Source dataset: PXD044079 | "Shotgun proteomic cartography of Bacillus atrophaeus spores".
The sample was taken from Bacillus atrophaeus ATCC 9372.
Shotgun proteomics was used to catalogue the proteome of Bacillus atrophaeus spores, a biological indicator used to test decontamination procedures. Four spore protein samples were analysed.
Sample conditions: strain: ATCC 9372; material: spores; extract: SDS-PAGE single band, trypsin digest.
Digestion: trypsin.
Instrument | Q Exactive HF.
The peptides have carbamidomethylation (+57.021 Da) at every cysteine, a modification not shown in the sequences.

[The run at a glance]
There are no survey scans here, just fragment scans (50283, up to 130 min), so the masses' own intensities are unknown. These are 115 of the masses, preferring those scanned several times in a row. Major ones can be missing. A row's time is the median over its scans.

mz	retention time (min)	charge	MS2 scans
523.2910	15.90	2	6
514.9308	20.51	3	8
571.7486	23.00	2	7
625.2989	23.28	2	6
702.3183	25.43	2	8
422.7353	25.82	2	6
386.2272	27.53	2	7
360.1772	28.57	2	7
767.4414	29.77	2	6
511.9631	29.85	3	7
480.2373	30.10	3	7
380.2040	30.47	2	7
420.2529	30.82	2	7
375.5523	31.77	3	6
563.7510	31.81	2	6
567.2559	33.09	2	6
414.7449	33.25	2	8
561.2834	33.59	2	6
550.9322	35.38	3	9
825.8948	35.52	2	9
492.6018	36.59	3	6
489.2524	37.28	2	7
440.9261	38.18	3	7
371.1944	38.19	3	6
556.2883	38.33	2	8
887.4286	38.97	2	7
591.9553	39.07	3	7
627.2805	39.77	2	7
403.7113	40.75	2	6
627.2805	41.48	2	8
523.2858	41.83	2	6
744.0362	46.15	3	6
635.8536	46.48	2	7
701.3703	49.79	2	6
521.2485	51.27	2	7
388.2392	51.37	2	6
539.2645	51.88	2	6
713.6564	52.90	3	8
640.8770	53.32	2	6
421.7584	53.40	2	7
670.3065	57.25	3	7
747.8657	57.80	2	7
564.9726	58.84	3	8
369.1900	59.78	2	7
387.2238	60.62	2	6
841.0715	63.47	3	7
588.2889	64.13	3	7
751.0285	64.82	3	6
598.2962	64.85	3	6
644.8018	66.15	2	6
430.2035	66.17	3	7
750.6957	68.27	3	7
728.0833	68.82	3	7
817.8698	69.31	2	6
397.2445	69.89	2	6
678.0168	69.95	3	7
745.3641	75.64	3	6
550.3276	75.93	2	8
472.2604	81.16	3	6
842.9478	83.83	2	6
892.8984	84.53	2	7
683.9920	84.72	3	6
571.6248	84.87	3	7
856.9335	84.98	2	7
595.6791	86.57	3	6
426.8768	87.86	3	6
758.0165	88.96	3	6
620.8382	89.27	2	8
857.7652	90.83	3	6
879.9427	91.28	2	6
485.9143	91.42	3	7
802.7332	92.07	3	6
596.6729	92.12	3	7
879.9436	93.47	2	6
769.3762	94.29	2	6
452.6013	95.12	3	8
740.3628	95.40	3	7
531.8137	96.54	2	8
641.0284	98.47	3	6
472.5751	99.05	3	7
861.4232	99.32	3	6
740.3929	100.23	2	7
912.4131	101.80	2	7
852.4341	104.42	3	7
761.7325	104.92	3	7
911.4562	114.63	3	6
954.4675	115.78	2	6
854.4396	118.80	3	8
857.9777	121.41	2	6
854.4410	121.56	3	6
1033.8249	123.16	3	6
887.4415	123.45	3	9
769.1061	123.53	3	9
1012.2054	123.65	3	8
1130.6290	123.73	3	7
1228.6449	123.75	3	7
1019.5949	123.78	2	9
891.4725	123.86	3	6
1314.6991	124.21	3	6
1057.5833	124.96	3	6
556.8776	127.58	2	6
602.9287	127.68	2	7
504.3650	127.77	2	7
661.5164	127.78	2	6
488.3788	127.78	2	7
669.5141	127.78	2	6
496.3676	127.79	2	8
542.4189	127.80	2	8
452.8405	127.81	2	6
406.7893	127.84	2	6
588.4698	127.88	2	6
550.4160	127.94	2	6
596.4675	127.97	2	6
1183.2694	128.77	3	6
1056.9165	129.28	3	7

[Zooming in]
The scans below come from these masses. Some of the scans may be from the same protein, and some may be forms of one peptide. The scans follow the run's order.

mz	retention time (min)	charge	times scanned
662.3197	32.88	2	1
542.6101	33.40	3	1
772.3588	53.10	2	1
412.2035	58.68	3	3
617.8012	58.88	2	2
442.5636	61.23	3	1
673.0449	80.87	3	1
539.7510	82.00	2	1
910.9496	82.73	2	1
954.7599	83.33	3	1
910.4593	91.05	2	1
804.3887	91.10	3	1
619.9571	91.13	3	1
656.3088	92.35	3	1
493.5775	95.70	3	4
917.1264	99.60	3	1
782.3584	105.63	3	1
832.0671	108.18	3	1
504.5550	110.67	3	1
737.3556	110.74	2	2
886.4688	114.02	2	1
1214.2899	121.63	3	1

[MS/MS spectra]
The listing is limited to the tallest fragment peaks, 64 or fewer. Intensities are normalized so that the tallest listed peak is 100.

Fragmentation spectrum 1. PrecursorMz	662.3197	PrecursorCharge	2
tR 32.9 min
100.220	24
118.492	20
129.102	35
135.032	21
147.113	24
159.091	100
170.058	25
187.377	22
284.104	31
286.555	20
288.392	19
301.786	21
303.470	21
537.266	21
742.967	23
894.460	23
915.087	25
Fragment matches: y1 (147.113); y4 (537.266); y7 (894.460); y1-H2O (129.102); b2-NH3 (284.104); imm(W) (159.091)
Top candidate: WNETQKFNEK
Confidence: 90%
From: Nucleotide-binding protein (BATR1942_15290, A0ABM5M1D5)

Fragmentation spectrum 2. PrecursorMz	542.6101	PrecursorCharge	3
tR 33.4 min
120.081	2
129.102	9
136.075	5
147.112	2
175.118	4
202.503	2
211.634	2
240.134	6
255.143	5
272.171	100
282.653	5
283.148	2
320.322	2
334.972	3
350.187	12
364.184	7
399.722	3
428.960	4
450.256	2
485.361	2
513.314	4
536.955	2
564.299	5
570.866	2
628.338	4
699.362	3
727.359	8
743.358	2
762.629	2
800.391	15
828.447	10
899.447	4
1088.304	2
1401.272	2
Fragment matches: y1 (175.118); y2 (272.171); y4 (513.314); y5 (628.338); y6 (743.358); y7 (800.391); y8 (899.447); b4 (450.256); b6 (564.299); b6++ (282.653); b7 (727.359); b7++ (364.184); y2-NH3 (255.143); b2-NH3++ (120.081); a7 (699.362); imm(Y) (136.075)
Top candidate: VRGHGGYVGDDQIPR
Confidence: 99%
From: 1,4-dihydroxy-2-naphthoyl-CoA synthase (menB, A0ABN3ZE98)

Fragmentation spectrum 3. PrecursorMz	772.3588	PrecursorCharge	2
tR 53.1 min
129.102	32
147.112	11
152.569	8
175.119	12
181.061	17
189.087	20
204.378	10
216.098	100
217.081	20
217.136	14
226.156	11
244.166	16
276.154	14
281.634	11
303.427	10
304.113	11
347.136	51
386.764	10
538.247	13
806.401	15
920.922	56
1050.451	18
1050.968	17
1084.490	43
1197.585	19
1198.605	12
Fragment matches: y1 (147.112); y2 (244.166); y7 (806.401); y9 (1084.490); y10 (1197.585); b2 (216.098); b3 (347.136); y1-H2O (129.102); y2-H2O (226.156); int(TS) (189.087); int(DT) (217.081); int(DTS) (304.113)
Top candidate: SQMIYDTSDMKPK
Confidence: 99%
From: Nucleotide-binding protein (BATR1942_15290, A0ABM5M1D5)

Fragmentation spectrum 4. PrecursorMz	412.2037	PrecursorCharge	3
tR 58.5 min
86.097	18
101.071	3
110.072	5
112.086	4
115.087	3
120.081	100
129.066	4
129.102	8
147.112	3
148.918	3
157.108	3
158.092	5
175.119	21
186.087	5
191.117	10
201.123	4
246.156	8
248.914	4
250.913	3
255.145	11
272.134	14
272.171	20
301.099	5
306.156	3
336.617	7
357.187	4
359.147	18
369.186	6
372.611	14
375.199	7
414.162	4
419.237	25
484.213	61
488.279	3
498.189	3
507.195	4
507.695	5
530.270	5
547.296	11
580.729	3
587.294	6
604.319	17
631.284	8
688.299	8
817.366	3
Fragment matches: y1 (175.119); y2 (272.171); y3 (419.237); y4 (547.296); y5 (604.319); b2 (272.134); b3 (369.186); b4 (484.213); b5 (631.284); b6 (688.299); y1-H2O (157.108); y1-NH3 (158.092); y2-NH3 (255.145); y4-NH3 (530.270); y5-NH3 (587.294); int(GQ) (186.087); imm(Q) (101.071); imm(R-NH3) (112.086); imm(F) (120.081)
Top candidate: RDPDFGQFPR
Confidence: 99%
From: 1,4-dihydroxy-2-naphthoyl-CoA synthase (menB, A0ABN3ZE98)

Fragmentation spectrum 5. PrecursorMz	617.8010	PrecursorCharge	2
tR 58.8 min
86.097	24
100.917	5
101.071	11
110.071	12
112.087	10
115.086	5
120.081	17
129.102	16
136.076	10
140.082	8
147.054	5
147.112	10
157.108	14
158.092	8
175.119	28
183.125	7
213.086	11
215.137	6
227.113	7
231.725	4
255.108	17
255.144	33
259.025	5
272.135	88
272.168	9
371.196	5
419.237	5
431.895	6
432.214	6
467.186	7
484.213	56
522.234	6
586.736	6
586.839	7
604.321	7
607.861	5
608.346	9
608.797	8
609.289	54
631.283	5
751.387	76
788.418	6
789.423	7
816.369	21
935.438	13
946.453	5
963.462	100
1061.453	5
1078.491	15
The same neutral mass as scan 4, at another charge and at about the same time. The peaks in common include that scan's b2, b4, b5, y1, y2, y3 and y5.
Fragment matches: y1 (175.119); y2 (272.168); y3 (419.237); y5 (604.321); y6 (751.387); y8 (963.462); y9 (1078.491); b2 (272.135); b4 (484.213); b5 (631.283); b7 (816.369); y1-H2O (157.108); y1-NH3 (158.092); y2-NH3 (255.144); y8-NH3 (946.453); y9-NH3 (1061.453); b2-NH3 (255.108); b4-NH3 (467.186); b9-NH3++ (522.234); parent-H2O++ (608.797); parent-NH3++ (609.289); int(DP) (213.086); imm(Q) (101.071); imm(R-NH3) (112.087); imm(F) (120.081)
Top candidate: RDPDFGQFPR
Confidence: 99%
From: 1,4-dihydroxy-2-naphthoyl-CoA synthase (menB, A0ABN3ZE98)

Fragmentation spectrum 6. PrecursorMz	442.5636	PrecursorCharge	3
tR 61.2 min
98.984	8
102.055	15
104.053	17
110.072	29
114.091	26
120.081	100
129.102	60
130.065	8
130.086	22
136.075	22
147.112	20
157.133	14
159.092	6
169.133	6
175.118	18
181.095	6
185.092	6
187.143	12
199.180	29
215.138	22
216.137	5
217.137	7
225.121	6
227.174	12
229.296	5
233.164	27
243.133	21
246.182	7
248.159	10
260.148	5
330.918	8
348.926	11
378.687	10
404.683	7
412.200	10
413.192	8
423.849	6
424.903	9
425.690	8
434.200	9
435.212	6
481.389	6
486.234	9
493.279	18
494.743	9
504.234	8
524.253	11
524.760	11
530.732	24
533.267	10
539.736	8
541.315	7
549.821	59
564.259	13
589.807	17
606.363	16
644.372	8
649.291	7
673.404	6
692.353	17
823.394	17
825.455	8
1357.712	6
Fragment matches: y1 (147.112); y5 (564.259); y6 (692.353); y7 (823.394); y7++ (412.200); y9++ (533.267); y10++ (589.807); y1-H2O (129.102); y1-NH3 (130.086); y9-H2O++ (524.253); a2 (233.164); imm(E) (102.055); imm(M) (104.053); imm(F) (120.081)
Top candidate: FLELMKESNSK
Confidence: 99%
From: Nucleotide-binding protein (BATR1942_15290, A0ABM5M1D5)

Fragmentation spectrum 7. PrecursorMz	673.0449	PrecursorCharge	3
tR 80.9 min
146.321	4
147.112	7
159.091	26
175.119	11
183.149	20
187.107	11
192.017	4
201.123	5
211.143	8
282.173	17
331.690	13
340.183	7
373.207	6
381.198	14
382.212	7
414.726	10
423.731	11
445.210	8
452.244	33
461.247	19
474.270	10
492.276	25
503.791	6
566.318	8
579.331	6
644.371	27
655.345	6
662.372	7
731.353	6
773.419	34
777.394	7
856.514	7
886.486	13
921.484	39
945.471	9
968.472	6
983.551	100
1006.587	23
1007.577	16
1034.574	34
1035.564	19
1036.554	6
Fragment matches: y1 (175.119); y4 (474.270); y6 (644.371); y7 (773.419); y8 (886.486); y9 (983.551); y9++ (492.276); b3 (381.198); b6 (662.372); b6++ (331.690); b7++ (382.212); b9 (921.484); b9++ (461.247); b10 (1034.574); b11++ (566.318); b7-H2O++ (373.207); b8-H2O++ (423.731); b9-H2O++ (452.244); int(PL-CO) (183.149); int(PL) (211.143); int(PLE) (340.183)
Top candidate: RSHPLATTGLPLEGIGIER
Confidence: 99%
From: Nucleotide-binding protein (BATR1942_15290, A0ABM5M1D5)

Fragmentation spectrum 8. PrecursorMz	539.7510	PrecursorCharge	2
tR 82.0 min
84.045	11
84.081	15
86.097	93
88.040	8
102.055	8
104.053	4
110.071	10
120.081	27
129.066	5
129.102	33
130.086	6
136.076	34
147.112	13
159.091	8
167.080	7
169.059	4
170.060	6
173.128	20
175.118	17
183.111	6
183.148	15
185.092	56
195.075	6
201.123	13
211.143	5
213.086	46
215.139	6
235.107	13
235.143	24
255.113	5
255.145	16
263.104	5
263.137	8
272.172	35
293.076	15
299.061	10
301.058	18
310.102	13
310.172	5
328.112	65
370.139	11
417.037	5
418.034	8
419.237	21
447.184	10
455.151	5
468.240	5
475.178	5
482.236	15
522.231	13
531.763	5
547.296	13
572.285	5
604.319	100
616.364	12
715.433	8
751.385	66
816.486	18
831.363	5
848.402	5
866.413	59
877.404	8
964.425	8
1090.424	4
Compared with scan 5, this peptide measures about 156.10 Da lighter. Shared peaks include scan 5's y1, y2, y3, y5 and y6. Shifted by that mass: that scan's b4 to 328.112 (b3 here), b5 to 475.178 (b4 here).
Fragment matches: y1 (175.118); y2 (272.172); y3 (419.237); y4 (547.296); y5 (604.319); y6 (751.385); y7 (866.413); y8++ (482.236); b2 (213.086); b3 (328.112); b4 (475.178); y2-NH3 (255.145); y7-H2O (848.402); b2-H2O (195.075); b3-H2O (310.102); a1 (88.040); a2 (185.092); a4 (447.184); int(DF-CO) (235.107); int(DF) (263.104); imm(Q-NH3) (84.045); imm(F) (120.081)
Top candidate: DPDFGQFPR
Confidence: 99%
From: 1,4-dihydroxy-2-naphthoyl-CoA synthase (menB, A0ABN3ZE98)

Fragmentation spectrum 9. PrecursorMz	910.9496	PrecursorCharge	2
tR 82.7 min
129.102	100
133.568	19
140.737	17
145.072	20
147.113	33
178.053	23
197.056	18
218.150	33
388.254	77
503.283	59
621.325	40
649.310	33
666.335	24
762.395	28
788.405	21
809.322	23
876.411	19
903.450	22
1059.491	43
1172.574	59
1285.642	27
Fragment matches: y1 (147.113); y2 (218.150); y4 (388.254); y5 (503.283); y6 (666.335); y9 (1059.491); y10 (1172.574); y11 (1285.642); b5 (649.310); b6 (762.395); y1-H2O (129.102)
Top candidate: KYDEILYETYN(+0.98)GIAK
Confidence: 99%
From: 1,4-dihydroxy-2-naphthoyl-CoA synthase (menB, A0ABN3ZE98)

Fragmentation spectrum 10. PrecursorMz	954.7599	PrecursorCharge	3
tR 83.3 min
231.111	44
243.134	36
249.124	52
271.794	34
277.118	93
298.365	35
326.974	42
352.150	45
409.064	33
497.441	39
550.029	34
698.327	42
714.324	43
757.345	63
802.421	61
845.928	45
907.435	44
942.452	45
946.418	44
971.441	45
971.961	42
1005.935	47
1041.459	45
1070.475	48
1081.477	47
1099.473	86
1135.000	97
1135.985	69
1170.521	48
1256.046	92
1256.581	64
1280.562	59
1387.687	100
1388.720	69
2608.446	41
Fragment matches: y3 (352.150); y9 (1081.477); b10 (1099.473); b11 (1170.521); b19++ (1070.475); b20++ (1135.000); b22++ (1256.046); b12-H2O (1280.562)
Top candidate: EHYGLDNNGVAQKPEETQEELEFEG
Confidence: 90%
From: Protein RecA (recA, A0ABM5LWG4)

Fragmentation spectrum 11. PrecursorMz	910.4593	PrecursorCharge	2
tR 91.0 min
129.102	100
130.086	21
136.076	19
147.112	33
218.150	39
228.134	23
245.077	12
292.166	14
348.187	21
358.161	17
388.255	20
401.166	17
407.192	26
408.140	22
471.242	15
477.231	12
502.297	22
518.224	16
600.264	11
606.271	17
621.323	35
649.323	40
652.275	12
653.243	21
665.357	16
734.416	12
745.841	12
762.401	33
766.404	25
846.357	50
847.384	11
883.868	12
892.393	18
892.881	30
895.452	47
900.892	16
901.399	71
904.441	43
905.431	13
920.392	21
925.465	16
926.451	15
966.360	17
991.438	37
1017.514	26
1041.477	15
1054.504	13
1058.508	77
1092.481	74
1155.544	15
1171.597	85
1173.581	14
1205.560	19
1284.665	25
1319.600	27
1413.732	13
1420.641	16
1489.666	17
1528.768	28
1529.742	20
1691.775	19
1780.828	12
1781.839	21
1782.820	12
Relative to scan 9, the neutral mass is about 0.98 Da lighter. The peaks in common include scan 9's b5, b6, y1, y2 and y4. Moved by the same mass: that scan's y5 to 502.297, y6 to 665.357, y9 to 1058.508, y10 to 1171.597, y11 to 1284.665.
Fragment matches: y1 (147.112); y2 (218.150); y4 (388.255); y5 (502.297); y6 (665.357); y7 (766.404); y8 (895.452); y9 (1058.508); y10 (1171.597); y11 (1284.665); y12 (1413.732); y13 (1528.768); b2 (292.166); b3 (407.192); b5 (649.323); b6 (762.401); b7 (925.465); b8 (1054.504); b9 (1155.544); b12 (1489.666); y1-H2O (129.102); y1-NH3 (130.086); y9-NH3 (1041.477); b4-H2O (518.224); a5 (621.323); int(DE) (245.077); int(DEI) (358.161); int(YDE) (408.140); int(DEIL) (471.242); imm(Y) (136.076)
Top candidate: KYDEILYETYNGIAK
Confidence: 99%
From: 1,4-dihydroxy-2-naphthoyl-CoA synthase (menB, A0ABN3ZE98)

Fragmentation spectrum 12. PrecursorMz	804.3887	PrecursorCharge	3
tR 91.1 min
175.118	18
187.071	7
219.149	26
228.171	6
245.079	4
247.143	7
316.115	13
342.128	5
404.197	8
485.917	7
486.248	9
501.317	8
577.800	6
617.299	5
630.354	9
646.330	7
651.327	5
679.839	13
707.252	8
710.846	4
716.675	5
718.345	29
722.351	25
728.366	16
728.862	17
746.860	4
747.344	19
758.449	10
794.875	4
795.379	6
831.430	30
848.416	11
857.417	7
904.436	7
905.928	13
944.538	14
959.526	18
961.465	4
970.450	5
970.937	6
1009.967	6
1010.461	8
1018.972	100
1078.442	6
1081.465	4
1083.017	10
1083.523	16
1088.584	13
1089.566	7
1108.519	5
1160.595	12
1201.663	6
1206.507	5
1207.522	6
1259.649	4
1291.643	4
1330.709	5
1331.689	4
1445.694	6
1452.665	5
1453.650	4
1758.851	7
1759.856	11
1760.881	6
Fragment matches: none made
Top candidate: unknown
A peptide near this m/z would explain some peaks: DAEMSEWKELVNR, 2+, precursor 803.88. Ions: y1 (175.118); b2 (187.071); b3 (316.115); y4 (501.317); y5 (630.354); y6 (758.449); y10 (1291.643)

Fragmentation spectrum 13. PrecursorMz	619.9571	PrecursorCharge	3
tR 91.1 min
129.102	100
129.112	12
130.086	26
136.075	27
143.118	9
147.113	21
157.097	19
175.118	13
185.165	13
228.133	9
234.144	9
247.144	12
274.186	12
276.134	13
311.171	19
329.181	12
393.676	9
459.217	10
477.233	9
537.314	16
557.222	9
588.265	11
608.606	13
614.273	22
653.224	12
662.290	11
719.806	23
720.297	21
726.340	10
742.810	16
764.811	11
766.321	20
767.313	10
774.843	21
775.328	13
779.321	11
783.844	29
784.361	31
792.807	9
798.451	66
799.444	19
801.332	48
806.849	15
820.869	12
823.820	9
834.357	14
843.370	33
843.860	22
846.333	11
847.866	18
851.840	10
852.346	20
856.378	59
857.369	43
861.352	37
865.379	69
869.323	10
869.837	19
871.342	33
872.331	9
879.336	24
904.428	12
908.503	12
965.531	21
Fragment matches: none made
Top candidate: unassigned

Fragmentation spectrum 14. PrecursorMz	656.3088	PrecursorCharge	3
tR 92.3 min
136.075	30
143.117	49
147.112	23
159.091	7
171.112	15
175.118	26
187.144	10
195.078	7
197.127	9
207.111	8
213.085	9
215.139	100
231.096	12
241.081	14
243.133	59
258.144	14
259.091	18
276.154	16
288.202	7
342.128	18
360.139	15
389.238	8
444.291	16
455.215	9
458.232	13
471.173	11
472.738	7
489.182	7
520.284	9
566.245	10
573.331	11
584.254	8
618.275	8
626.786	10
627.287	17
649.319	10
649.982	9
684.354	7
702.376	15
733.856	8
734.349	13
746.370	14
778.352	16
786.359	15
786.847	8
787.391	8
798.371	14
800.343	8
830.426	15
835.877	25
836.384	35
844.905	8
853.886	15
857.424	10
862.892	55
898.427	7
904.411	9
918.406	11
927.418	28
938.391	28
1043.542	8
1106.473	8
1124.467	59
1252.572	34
Fragment matches: y1 (147.112); y2 (276.154); y3 (389.238); y5 (649.319); y7 (938.391); y8 (1124.467); y9 (1252.572); y9++ (626.786); y11++ (733.856); y12++ (798.371); y13++ (862.892); y14++ (927.418); b2 (243.133); y2-H2O (258.144); y9-NH3++ (618.275); y13-H2O++ (853.886); y14-H2O++ (918.406); b5-H2O (584.254); a2 (215.139); int(ET-H2O) (213.085); int(ET) (231.096); int(EE-H2O) (241.081); int(EE) (259.091); int(EET-H2O) (342.128); int(EET) (360.139); int(EEET) (489.182); imm(W) (159.091)
Top candidate: LEEETIKWCEEMLEK
Confidence: 99%
From: 1,4-dihydroxy-2-naphthoyl-CoA synthase (menB, A0ABN3ZE98)

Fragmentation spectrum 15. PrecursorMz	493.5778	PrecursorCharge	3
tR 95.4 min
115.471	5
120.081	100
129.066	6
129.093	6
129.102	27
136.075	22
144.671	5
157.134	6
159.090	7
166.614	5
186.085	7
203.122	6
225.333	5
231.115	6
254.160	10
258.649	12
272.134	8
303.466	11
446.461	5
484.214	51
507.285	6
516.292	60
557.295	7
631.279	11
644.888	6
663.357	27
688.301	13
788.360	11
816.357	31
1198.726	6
Against scan 4, this peptide measures about 244.12 Da heavier. The peaks in common include that scan's b2, b4, b5 and b6. Moved by the same mass: scan 4's y2 to 516.292 (y4 here), y3 to 663.357 (y5 here).
Fragment matches: y4 (516.292); y4++ (258.649); y5 (663.357); b2 (272.134); b4 (484.214); b5 (631.279); b6 (688.301); b7 (816.357); a7 (788.360); int(GQ) (186.085); int(PR) (254.160); imm(F) (120.081)
Top candidate: RDPDFGQFPRFP
Confidence: 99%
From: 1,4-dihydroxy-2-naphthoyl-CoA synthase (menB, A0ABN3ZE98)

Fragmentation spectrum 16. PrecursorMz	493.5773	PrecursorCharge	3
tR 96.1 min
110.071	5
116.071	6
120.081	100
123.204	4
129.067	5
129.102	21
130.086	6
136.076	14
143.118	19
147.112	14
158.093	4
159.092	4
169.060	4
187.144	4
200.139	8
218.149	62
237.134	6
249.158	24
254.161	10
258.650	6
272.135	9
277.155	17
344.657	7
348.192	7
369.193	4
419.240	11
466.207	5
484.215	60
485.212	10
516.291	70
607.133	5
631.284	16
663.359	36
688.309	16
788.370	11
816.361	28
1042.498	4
The same precursor as scan 15. Shared peaks include scan 15's b2, b4, b5, b6, b7, y4, y4++ and y5.
Fragment matches: y1 (116.071); y3 (419.240); y4 (516.291); y4++ (258.650); y5 (663.359); b2 (272.135); b3 (369.193); b4 (484.215); b5 (631.284); b6 (688.309); b6++ (344.657); b7 (816.361); b4-H2O (466.207); a7 (788.370); int(PR) (254.161); imm(F) (120.081)
Top candidate: RDPDFGQFPRFP
Confidence: 99%
From: 1,4-dihydroxy-2-naphthoyl-CoA synthase (menB, A0ABN3ZE98)

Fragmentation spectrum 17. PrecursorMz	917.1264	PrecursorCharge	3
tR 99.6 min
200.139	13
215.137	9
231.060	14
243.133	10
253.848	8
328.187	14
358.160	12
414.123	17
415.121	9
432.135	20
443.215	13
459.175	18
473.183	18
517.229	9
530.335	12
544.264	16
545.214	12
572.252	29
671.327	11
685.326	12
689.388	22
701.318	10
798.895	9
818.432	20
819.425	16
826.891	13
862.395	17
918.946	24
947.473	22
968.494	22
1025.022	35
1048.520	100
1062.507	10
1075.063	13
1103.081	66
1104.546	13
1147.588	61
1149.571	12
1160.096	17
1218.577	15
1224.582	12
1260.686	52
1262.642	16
Fragment matches: y4 (530.335); y11 (1224.582); y16++ (826.891); y18++ (918.946); y19++ (968.494); y20++ (1025.022); y22++ (1103.081); b2 (231.060); b4 (432.135); b5 (545.214); b7 (701.318); b4-H2O (414.123)
Top candidate: DDSNIGVIVLAGAGDKAFCSGGDQKVR
Confidence: 90%
From: 1,4-dihydroxy-2-naphthoyl-CoA synthase (menB, A0ABN3ZE98)
Likely interfering peptide: IEDDVLVTEEGATALTR, 2+, precursor 916.47. Ions: b2 (243.133); b3 (358.160); b4 (473.183); b5 (572.252); y7 (689.388); y8 (818.432); y9 (947.473); y10 (1048.520); y11 (1147.588)

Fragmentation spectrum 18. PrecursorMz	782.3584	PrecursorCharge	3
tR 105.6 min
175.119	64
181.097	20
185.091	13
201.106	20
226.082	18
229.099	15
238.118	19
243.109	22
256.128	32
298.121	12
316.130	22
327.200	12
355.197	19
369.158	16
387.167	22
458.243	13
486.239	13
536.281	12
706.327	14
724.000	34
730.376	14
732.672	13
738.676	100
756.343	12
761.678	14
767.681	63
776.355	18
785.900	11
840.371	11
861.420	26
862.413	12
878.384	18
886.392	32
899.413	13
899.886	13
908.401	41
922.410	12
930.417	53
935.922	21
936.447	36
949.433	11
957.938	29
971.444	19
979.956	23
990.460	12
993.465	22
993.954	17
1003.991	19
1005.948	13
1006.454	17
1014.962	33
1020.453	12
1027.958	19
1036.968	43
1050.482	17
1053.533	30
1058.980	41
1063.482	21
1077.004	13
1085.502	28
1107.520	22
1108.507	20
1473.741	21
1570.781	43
Fragment matches: none made
Top candidate: none found

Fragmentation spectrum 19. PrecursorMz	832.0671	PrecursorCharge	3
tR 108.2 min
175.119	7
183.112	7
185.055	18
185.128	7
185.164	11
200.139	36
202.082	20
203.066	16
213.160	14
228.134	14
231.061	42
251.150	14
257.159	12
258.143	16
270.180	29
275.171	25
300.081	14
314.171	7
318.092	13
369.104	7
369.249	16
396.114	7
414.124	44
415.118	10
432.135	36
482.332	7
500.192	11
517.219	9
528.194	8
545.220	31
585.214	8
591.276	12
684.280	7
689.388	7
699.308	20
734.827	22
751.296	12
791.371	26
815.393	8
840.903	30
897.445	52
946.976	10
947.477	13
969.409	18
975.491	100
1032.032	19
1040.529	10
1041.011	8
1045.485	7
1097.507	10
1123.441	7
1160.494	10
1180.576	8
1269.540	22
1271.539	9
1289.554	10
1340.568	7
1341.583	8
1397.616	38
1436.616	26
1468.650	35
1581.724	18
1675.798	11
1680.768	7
Compared with scan 17, this peptide measures about 255.18 Da lighter. Shared peaks include scan 17's b2, b4 and b5. Shifted by that mass, divided by the ion's charge: scan 17's y11 to 969.409 (y9 here), y16++ to 699.308 (y14++ here), y18++ to 791.371 (y16++ here), y19++ to 840.903 (y17++ here), y20++ to 897.445 (y18++ here).
Fragment matches: y2 (275.171); y6 (591.276); y7 (751.296); y9 (969.409); y10 (1097.507); y12 (1269.540); y14 (1397.616); y14++ (699.308); y15 (1468.650); y15++ (734.827); y16 (1581.724); y16++ (791.371); y17++ (840.903); y18++ (897.445); y19++ (946.976); y20++ (975.491); y21++ (1032.032); b2 (231.061); b3 (318.092); b4 (432.135); b5 (545.220); y2-H2O (257.159); y2-NH3 (258.143); b3-H2O (300.081); b4-H2O (414.124); b5-NH3 (528.194); b6-NH3 (585.214); b7-NH3 (684.280); a2 (203.066); int(LA) (185.128); int(VI-CO) (185.164); int(KA) (200.139); int(SN) (202.082); int(VI) (213.160); int(NI) (228.134); int(IGV) (270.180); int(GVIV) (369.249); y19++ isotope (947.477)
Top candidate: DDSNIGVIVLAGAGDKAFCSGGDQK
Confidence: 99%
From: 1,4-dihydroxy-2-naphthoyl-CoA synthase (menB, A0ABN3ZE98)

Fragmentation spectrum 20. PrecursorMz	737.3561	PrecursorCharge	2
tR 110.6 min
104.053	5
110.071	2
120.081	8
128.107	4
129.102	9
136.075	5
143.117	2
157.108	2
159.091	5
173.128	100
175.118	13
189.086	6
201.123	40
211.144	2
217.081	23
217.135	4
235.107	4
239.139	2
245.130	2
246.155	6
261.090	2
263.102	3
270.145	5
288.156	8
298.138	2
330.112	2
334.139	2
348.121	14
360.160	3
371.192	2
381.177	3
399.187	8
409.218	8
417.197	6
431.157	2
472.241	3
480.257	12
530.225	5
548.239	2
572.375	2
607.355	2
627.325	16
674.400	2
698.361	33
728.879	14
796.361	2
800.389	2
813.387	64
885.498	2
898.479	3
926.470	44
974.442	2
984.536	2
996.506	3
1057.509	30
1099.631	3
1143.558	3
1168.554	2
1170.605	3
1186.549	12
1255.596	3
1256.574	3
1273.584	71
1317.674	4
Fragment matches: y1 (175.118); y2 (246.155); y3 (409.218); y4 (480.257); y5 (627.325); y6 (698.361); y7 (813.387); y8 (926.470); y9 (1057.509); y10 (1186.549); y11 (1273.584); b2 (201.123); b3 (288.156); b4 (417.197); b5 (548.239); y1-H2O (157.108); y7-NH3 (796.361); b3-H2O (270.145); b4-H2O (399.187); b5-H2O (530.225); a2 (173.128); int(SE-CO) (189.086); int(SE) (217.081); int(MI-CO) (217.135); int(AY) (235.107); int(MI) (245.130); int(EM) (261.090); int(SEM-H2O) (330.112); int(DAF) (334.139); int(SEM) (348.121); int(MID) (360.160); imm(M) (104.053); imm(F) (120.081); imm(Y) (136.075)
Top candidate: TVSEMIDAFAYAR
Confidence: 99%
From: 1,4-dihydroxy-2-naphthoyl-CoA synthase (menB, A0ABN3ZE98)
Likely interfering peptide: RFWFYPVFVGR, 2+, precursor 737.39. Ions: y6 (674.400); b5 (800.389); b7 (996.506); y9 (1170.605); y10 (1317.674)

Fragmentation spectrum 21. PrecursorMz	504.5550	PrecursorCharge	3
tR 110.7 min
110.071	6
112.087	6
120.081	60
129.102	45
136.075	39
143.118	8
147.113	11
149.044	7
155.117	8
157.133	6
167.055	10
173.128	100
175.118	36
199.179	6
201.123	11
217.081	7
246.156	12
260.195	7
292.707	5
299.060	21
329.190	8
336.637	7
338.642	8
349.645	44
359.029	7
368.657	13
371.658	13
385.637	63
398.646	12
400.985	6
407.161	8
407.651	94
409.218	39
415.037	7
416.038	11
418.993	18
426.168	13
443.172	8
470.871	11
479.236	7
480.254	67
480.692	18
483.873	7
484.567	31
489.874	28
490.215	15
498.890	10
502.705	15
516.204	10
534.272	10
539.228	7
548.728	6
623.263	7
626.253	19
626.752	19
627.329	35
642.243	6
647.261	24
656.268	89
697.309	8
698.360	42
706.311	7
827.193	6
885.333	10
Relative to scan 20, this peptide measures about 37.95 Da heavier. Recurring here: scan 20's b2, y1, y2, y3, y4, y5 and y6.
Fragment matches: y1 (175.118); y2 (246.156); y3 (409.218); y4 (480.254); y5 (627.329); y6 (698.360); y7++ (426.168); y11++ (656.268); y12+++ (470.871); b2 (201.123); b8 (885.333); y9-H2O++ (539.228); y11-H2O++ (647.261); a2 (173.128); int(SE) (217.081); imm(R-NH3) (112.087); imm(F) (120.081); imm(Y) (136.075)
Top candidate: TVSEMIDAFAYAR plus a calcium ion in place of two protons (+37.947 Da), site not determined
Confidence: 90%
From: 1,4-dihydroxy-2-naphthoyl-CoA synthase (menB, A0ABN3ZE98)

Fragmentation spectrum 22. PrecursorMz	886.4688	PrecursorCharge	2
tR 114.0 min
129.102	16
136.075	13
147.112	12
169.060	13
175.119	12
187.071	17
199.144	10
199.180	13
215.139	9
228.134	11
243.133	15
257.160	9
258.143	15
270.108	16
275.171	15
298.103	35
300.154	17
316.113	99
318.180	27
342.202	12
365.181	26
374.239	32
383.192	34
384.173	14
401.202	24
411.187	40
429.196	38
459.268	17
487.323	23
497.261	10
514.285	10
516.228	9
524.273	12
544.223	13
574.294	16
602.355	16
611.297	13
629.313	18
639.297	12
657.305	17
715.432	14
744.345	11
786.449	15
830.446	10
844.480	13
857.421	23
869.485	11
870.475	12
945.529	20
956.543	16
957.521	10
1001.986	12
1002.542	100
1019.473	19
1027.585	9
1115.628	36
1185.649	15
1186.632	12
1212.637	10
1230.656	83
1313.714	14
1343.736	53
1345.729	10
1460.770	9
Fragment matches: y1 (147.112); y2 (275.171); y3 (374.239); y4 (487.323); y5 (602.355); y6 (715.432); y7 (844.480); y8 (945.529); y9 (1002.542); y10 (1115.628); y11 (1230.656); y12 (1343.736); b2 (187.071); b3 (316.113); b4 (429.196); b6 (657.305); y1-H2O (129.102); y2-H2O (257.160); y2-NH3 (258.143); y11-H2O (1212.637); b2-H2O (169.060); b3-H2O (298.103); b4-H2O (411.187); b5-H2O (524.273); b6-H2O (639.297); a4 (401.202); a6 (629.313); int(EI-CO) (215.139); int(VQ) (228.134); int(EI) (243.133); int(GEI) (300.154); int(IID) (342.202)
Top candidate: EGEIIDLGTELDIVQK
Confidence: 99%
From: Protein RecA (recA, A0ABM5LWG4)

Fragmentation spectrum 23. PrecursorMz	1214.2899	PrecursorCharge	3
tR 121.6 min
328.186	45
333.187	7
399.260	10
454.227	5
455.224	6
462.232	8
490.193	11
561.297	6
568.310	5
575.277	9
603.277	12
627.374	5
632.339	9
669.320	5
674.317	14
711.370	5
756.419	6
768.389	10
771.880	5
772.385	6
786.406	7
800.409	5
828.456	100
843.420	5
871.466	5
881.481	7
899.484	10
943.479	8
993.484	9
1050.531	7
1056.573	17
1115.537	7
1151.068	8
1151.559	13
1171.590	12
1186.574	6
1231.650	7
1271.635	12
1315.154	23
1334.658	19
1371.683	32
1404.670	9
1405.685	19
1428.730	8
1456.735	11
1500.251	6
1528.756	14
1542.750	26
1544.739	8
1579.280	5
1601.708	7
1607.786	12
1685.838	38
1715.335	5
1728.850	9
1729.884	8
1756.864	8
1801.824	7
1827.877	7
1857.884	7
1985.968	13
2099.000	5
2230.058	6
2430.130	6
Fragment matches: y3 (333.187); y4 (462.232); y5 (561.297); y6 (632.339); y8 (828.456); y9 (943.479); y10 (1056.573); y11 (1171.590); y12 (1334.658); y13 (1405.685); y14 (1542.750); y14++ (771.880); y16 (1728.850); y17 (1857.884); y19 (1985.968); y19++ (993.484); y20 (2099.000); y21 (2230.058); y21++ (1115.537); y22++ (1151.068); y23++ (1186.574); y25++ (1271.635); y26++ (1315.154); y27++ (1371.683); y29++ (1456.735); y30++ (1500.251); y31++ (1528.756); y32++ (1579.280); y33++ (1607.786); b3 (328.186); b9 (786.406); b10 (899.484); b8-H2O (711.370); b9-H2O (768.389); b10-H2O (881.481); y14++ isotope (772.385)
Top candidate: VIDVGTGSGILSIGAAMLGAESVHAYDLDPVAVESAR
Confidence: 99%
From: Ribosomal protein L11 methyltransferase (prmA, A0ABM5LZ65)

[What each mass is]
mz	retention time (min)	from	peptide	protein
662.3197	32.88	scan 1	WNETQKFNEK	Nucleotide-binding protein (A0ABM5M1D5)
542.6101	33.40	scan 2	VRGHGGYVGDDQIPR	menB
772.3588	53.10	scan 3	SQMIYDTSDMKPK	Nucleotide-binding protein (A0ABM5M1D5)
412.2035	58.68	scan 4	RDPDFGQFPR	menB
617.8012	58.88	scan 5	RDPDFGQFPR	menB
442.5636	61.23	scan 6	FLELMKESNSK	Nucleotide-binding protein (A0ABM5M1D5)
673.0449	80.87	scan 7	RSHPLATTGLPLEGIGIER	Nucleotide-binding protein (A0ABM5M1D5)
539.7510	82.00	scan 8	DPDFGQFPR	menB
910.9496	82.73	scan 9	KYDEILYETYN(+0.98)GIAK	menB
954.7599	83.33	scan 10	EHYGLDNNGVAQKPEETQEELEFEG	recA
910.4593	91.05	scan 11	KYDEILYETYNGIAK	menB
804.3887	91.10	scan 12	no label	-
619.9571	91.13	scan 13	no label	-
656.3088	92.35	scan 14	LEEETIKWCEEMLEK	menB
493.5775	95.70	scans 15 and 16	RDPDFGQFPRFP	menB
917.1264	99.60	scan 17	DDSNIGVIVLAGAGDKAFCSGGDQKVR	menB
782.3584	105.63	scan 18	no label	-
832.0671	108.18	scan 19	DDSNIGVIVLAGAGDKAFCSGGDQK	menB
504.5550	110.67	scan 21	TVSEMIDAFAYAR with a calcium ion in place of two protons (+37.947 Da) (unlocalised)	menB
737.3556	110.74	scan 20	TVSEMIDAFAYAR	menB
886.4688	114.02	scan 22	EGEIIDLGTELDIVQK	recA
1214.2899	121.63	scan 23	VIDVGTGSGILSIGAAMLGAESVHAYDLDPVAVESAR	prmA

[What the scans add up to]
- Scans 1, 3, 6 and 7: 4 peptides of Nucleotide-binding protein (BATR1942_15290, A0ABM5M1D5). These scans cover residues 48-58, 113-131, 141-153 and 223-232 of its 295 residues.
- Scans 2, 4, 5, 8, 9, 11, 14, 15, 16, 17, 19, 20 and 21: 9 peptides of 1,4-dihydroxy-2-naphthoyl-CoA synthase (menB, A0ABN3ZE98). These scans cover residues 10-24, 40-92, 197-211 and 261-272 of its 272 residues.
- Scans 10 and 22: 2 peptides of Protein RecA (recA, A0ABM5LWG4). These scans cover residues 269-284 and 323-347 of its 347 residues.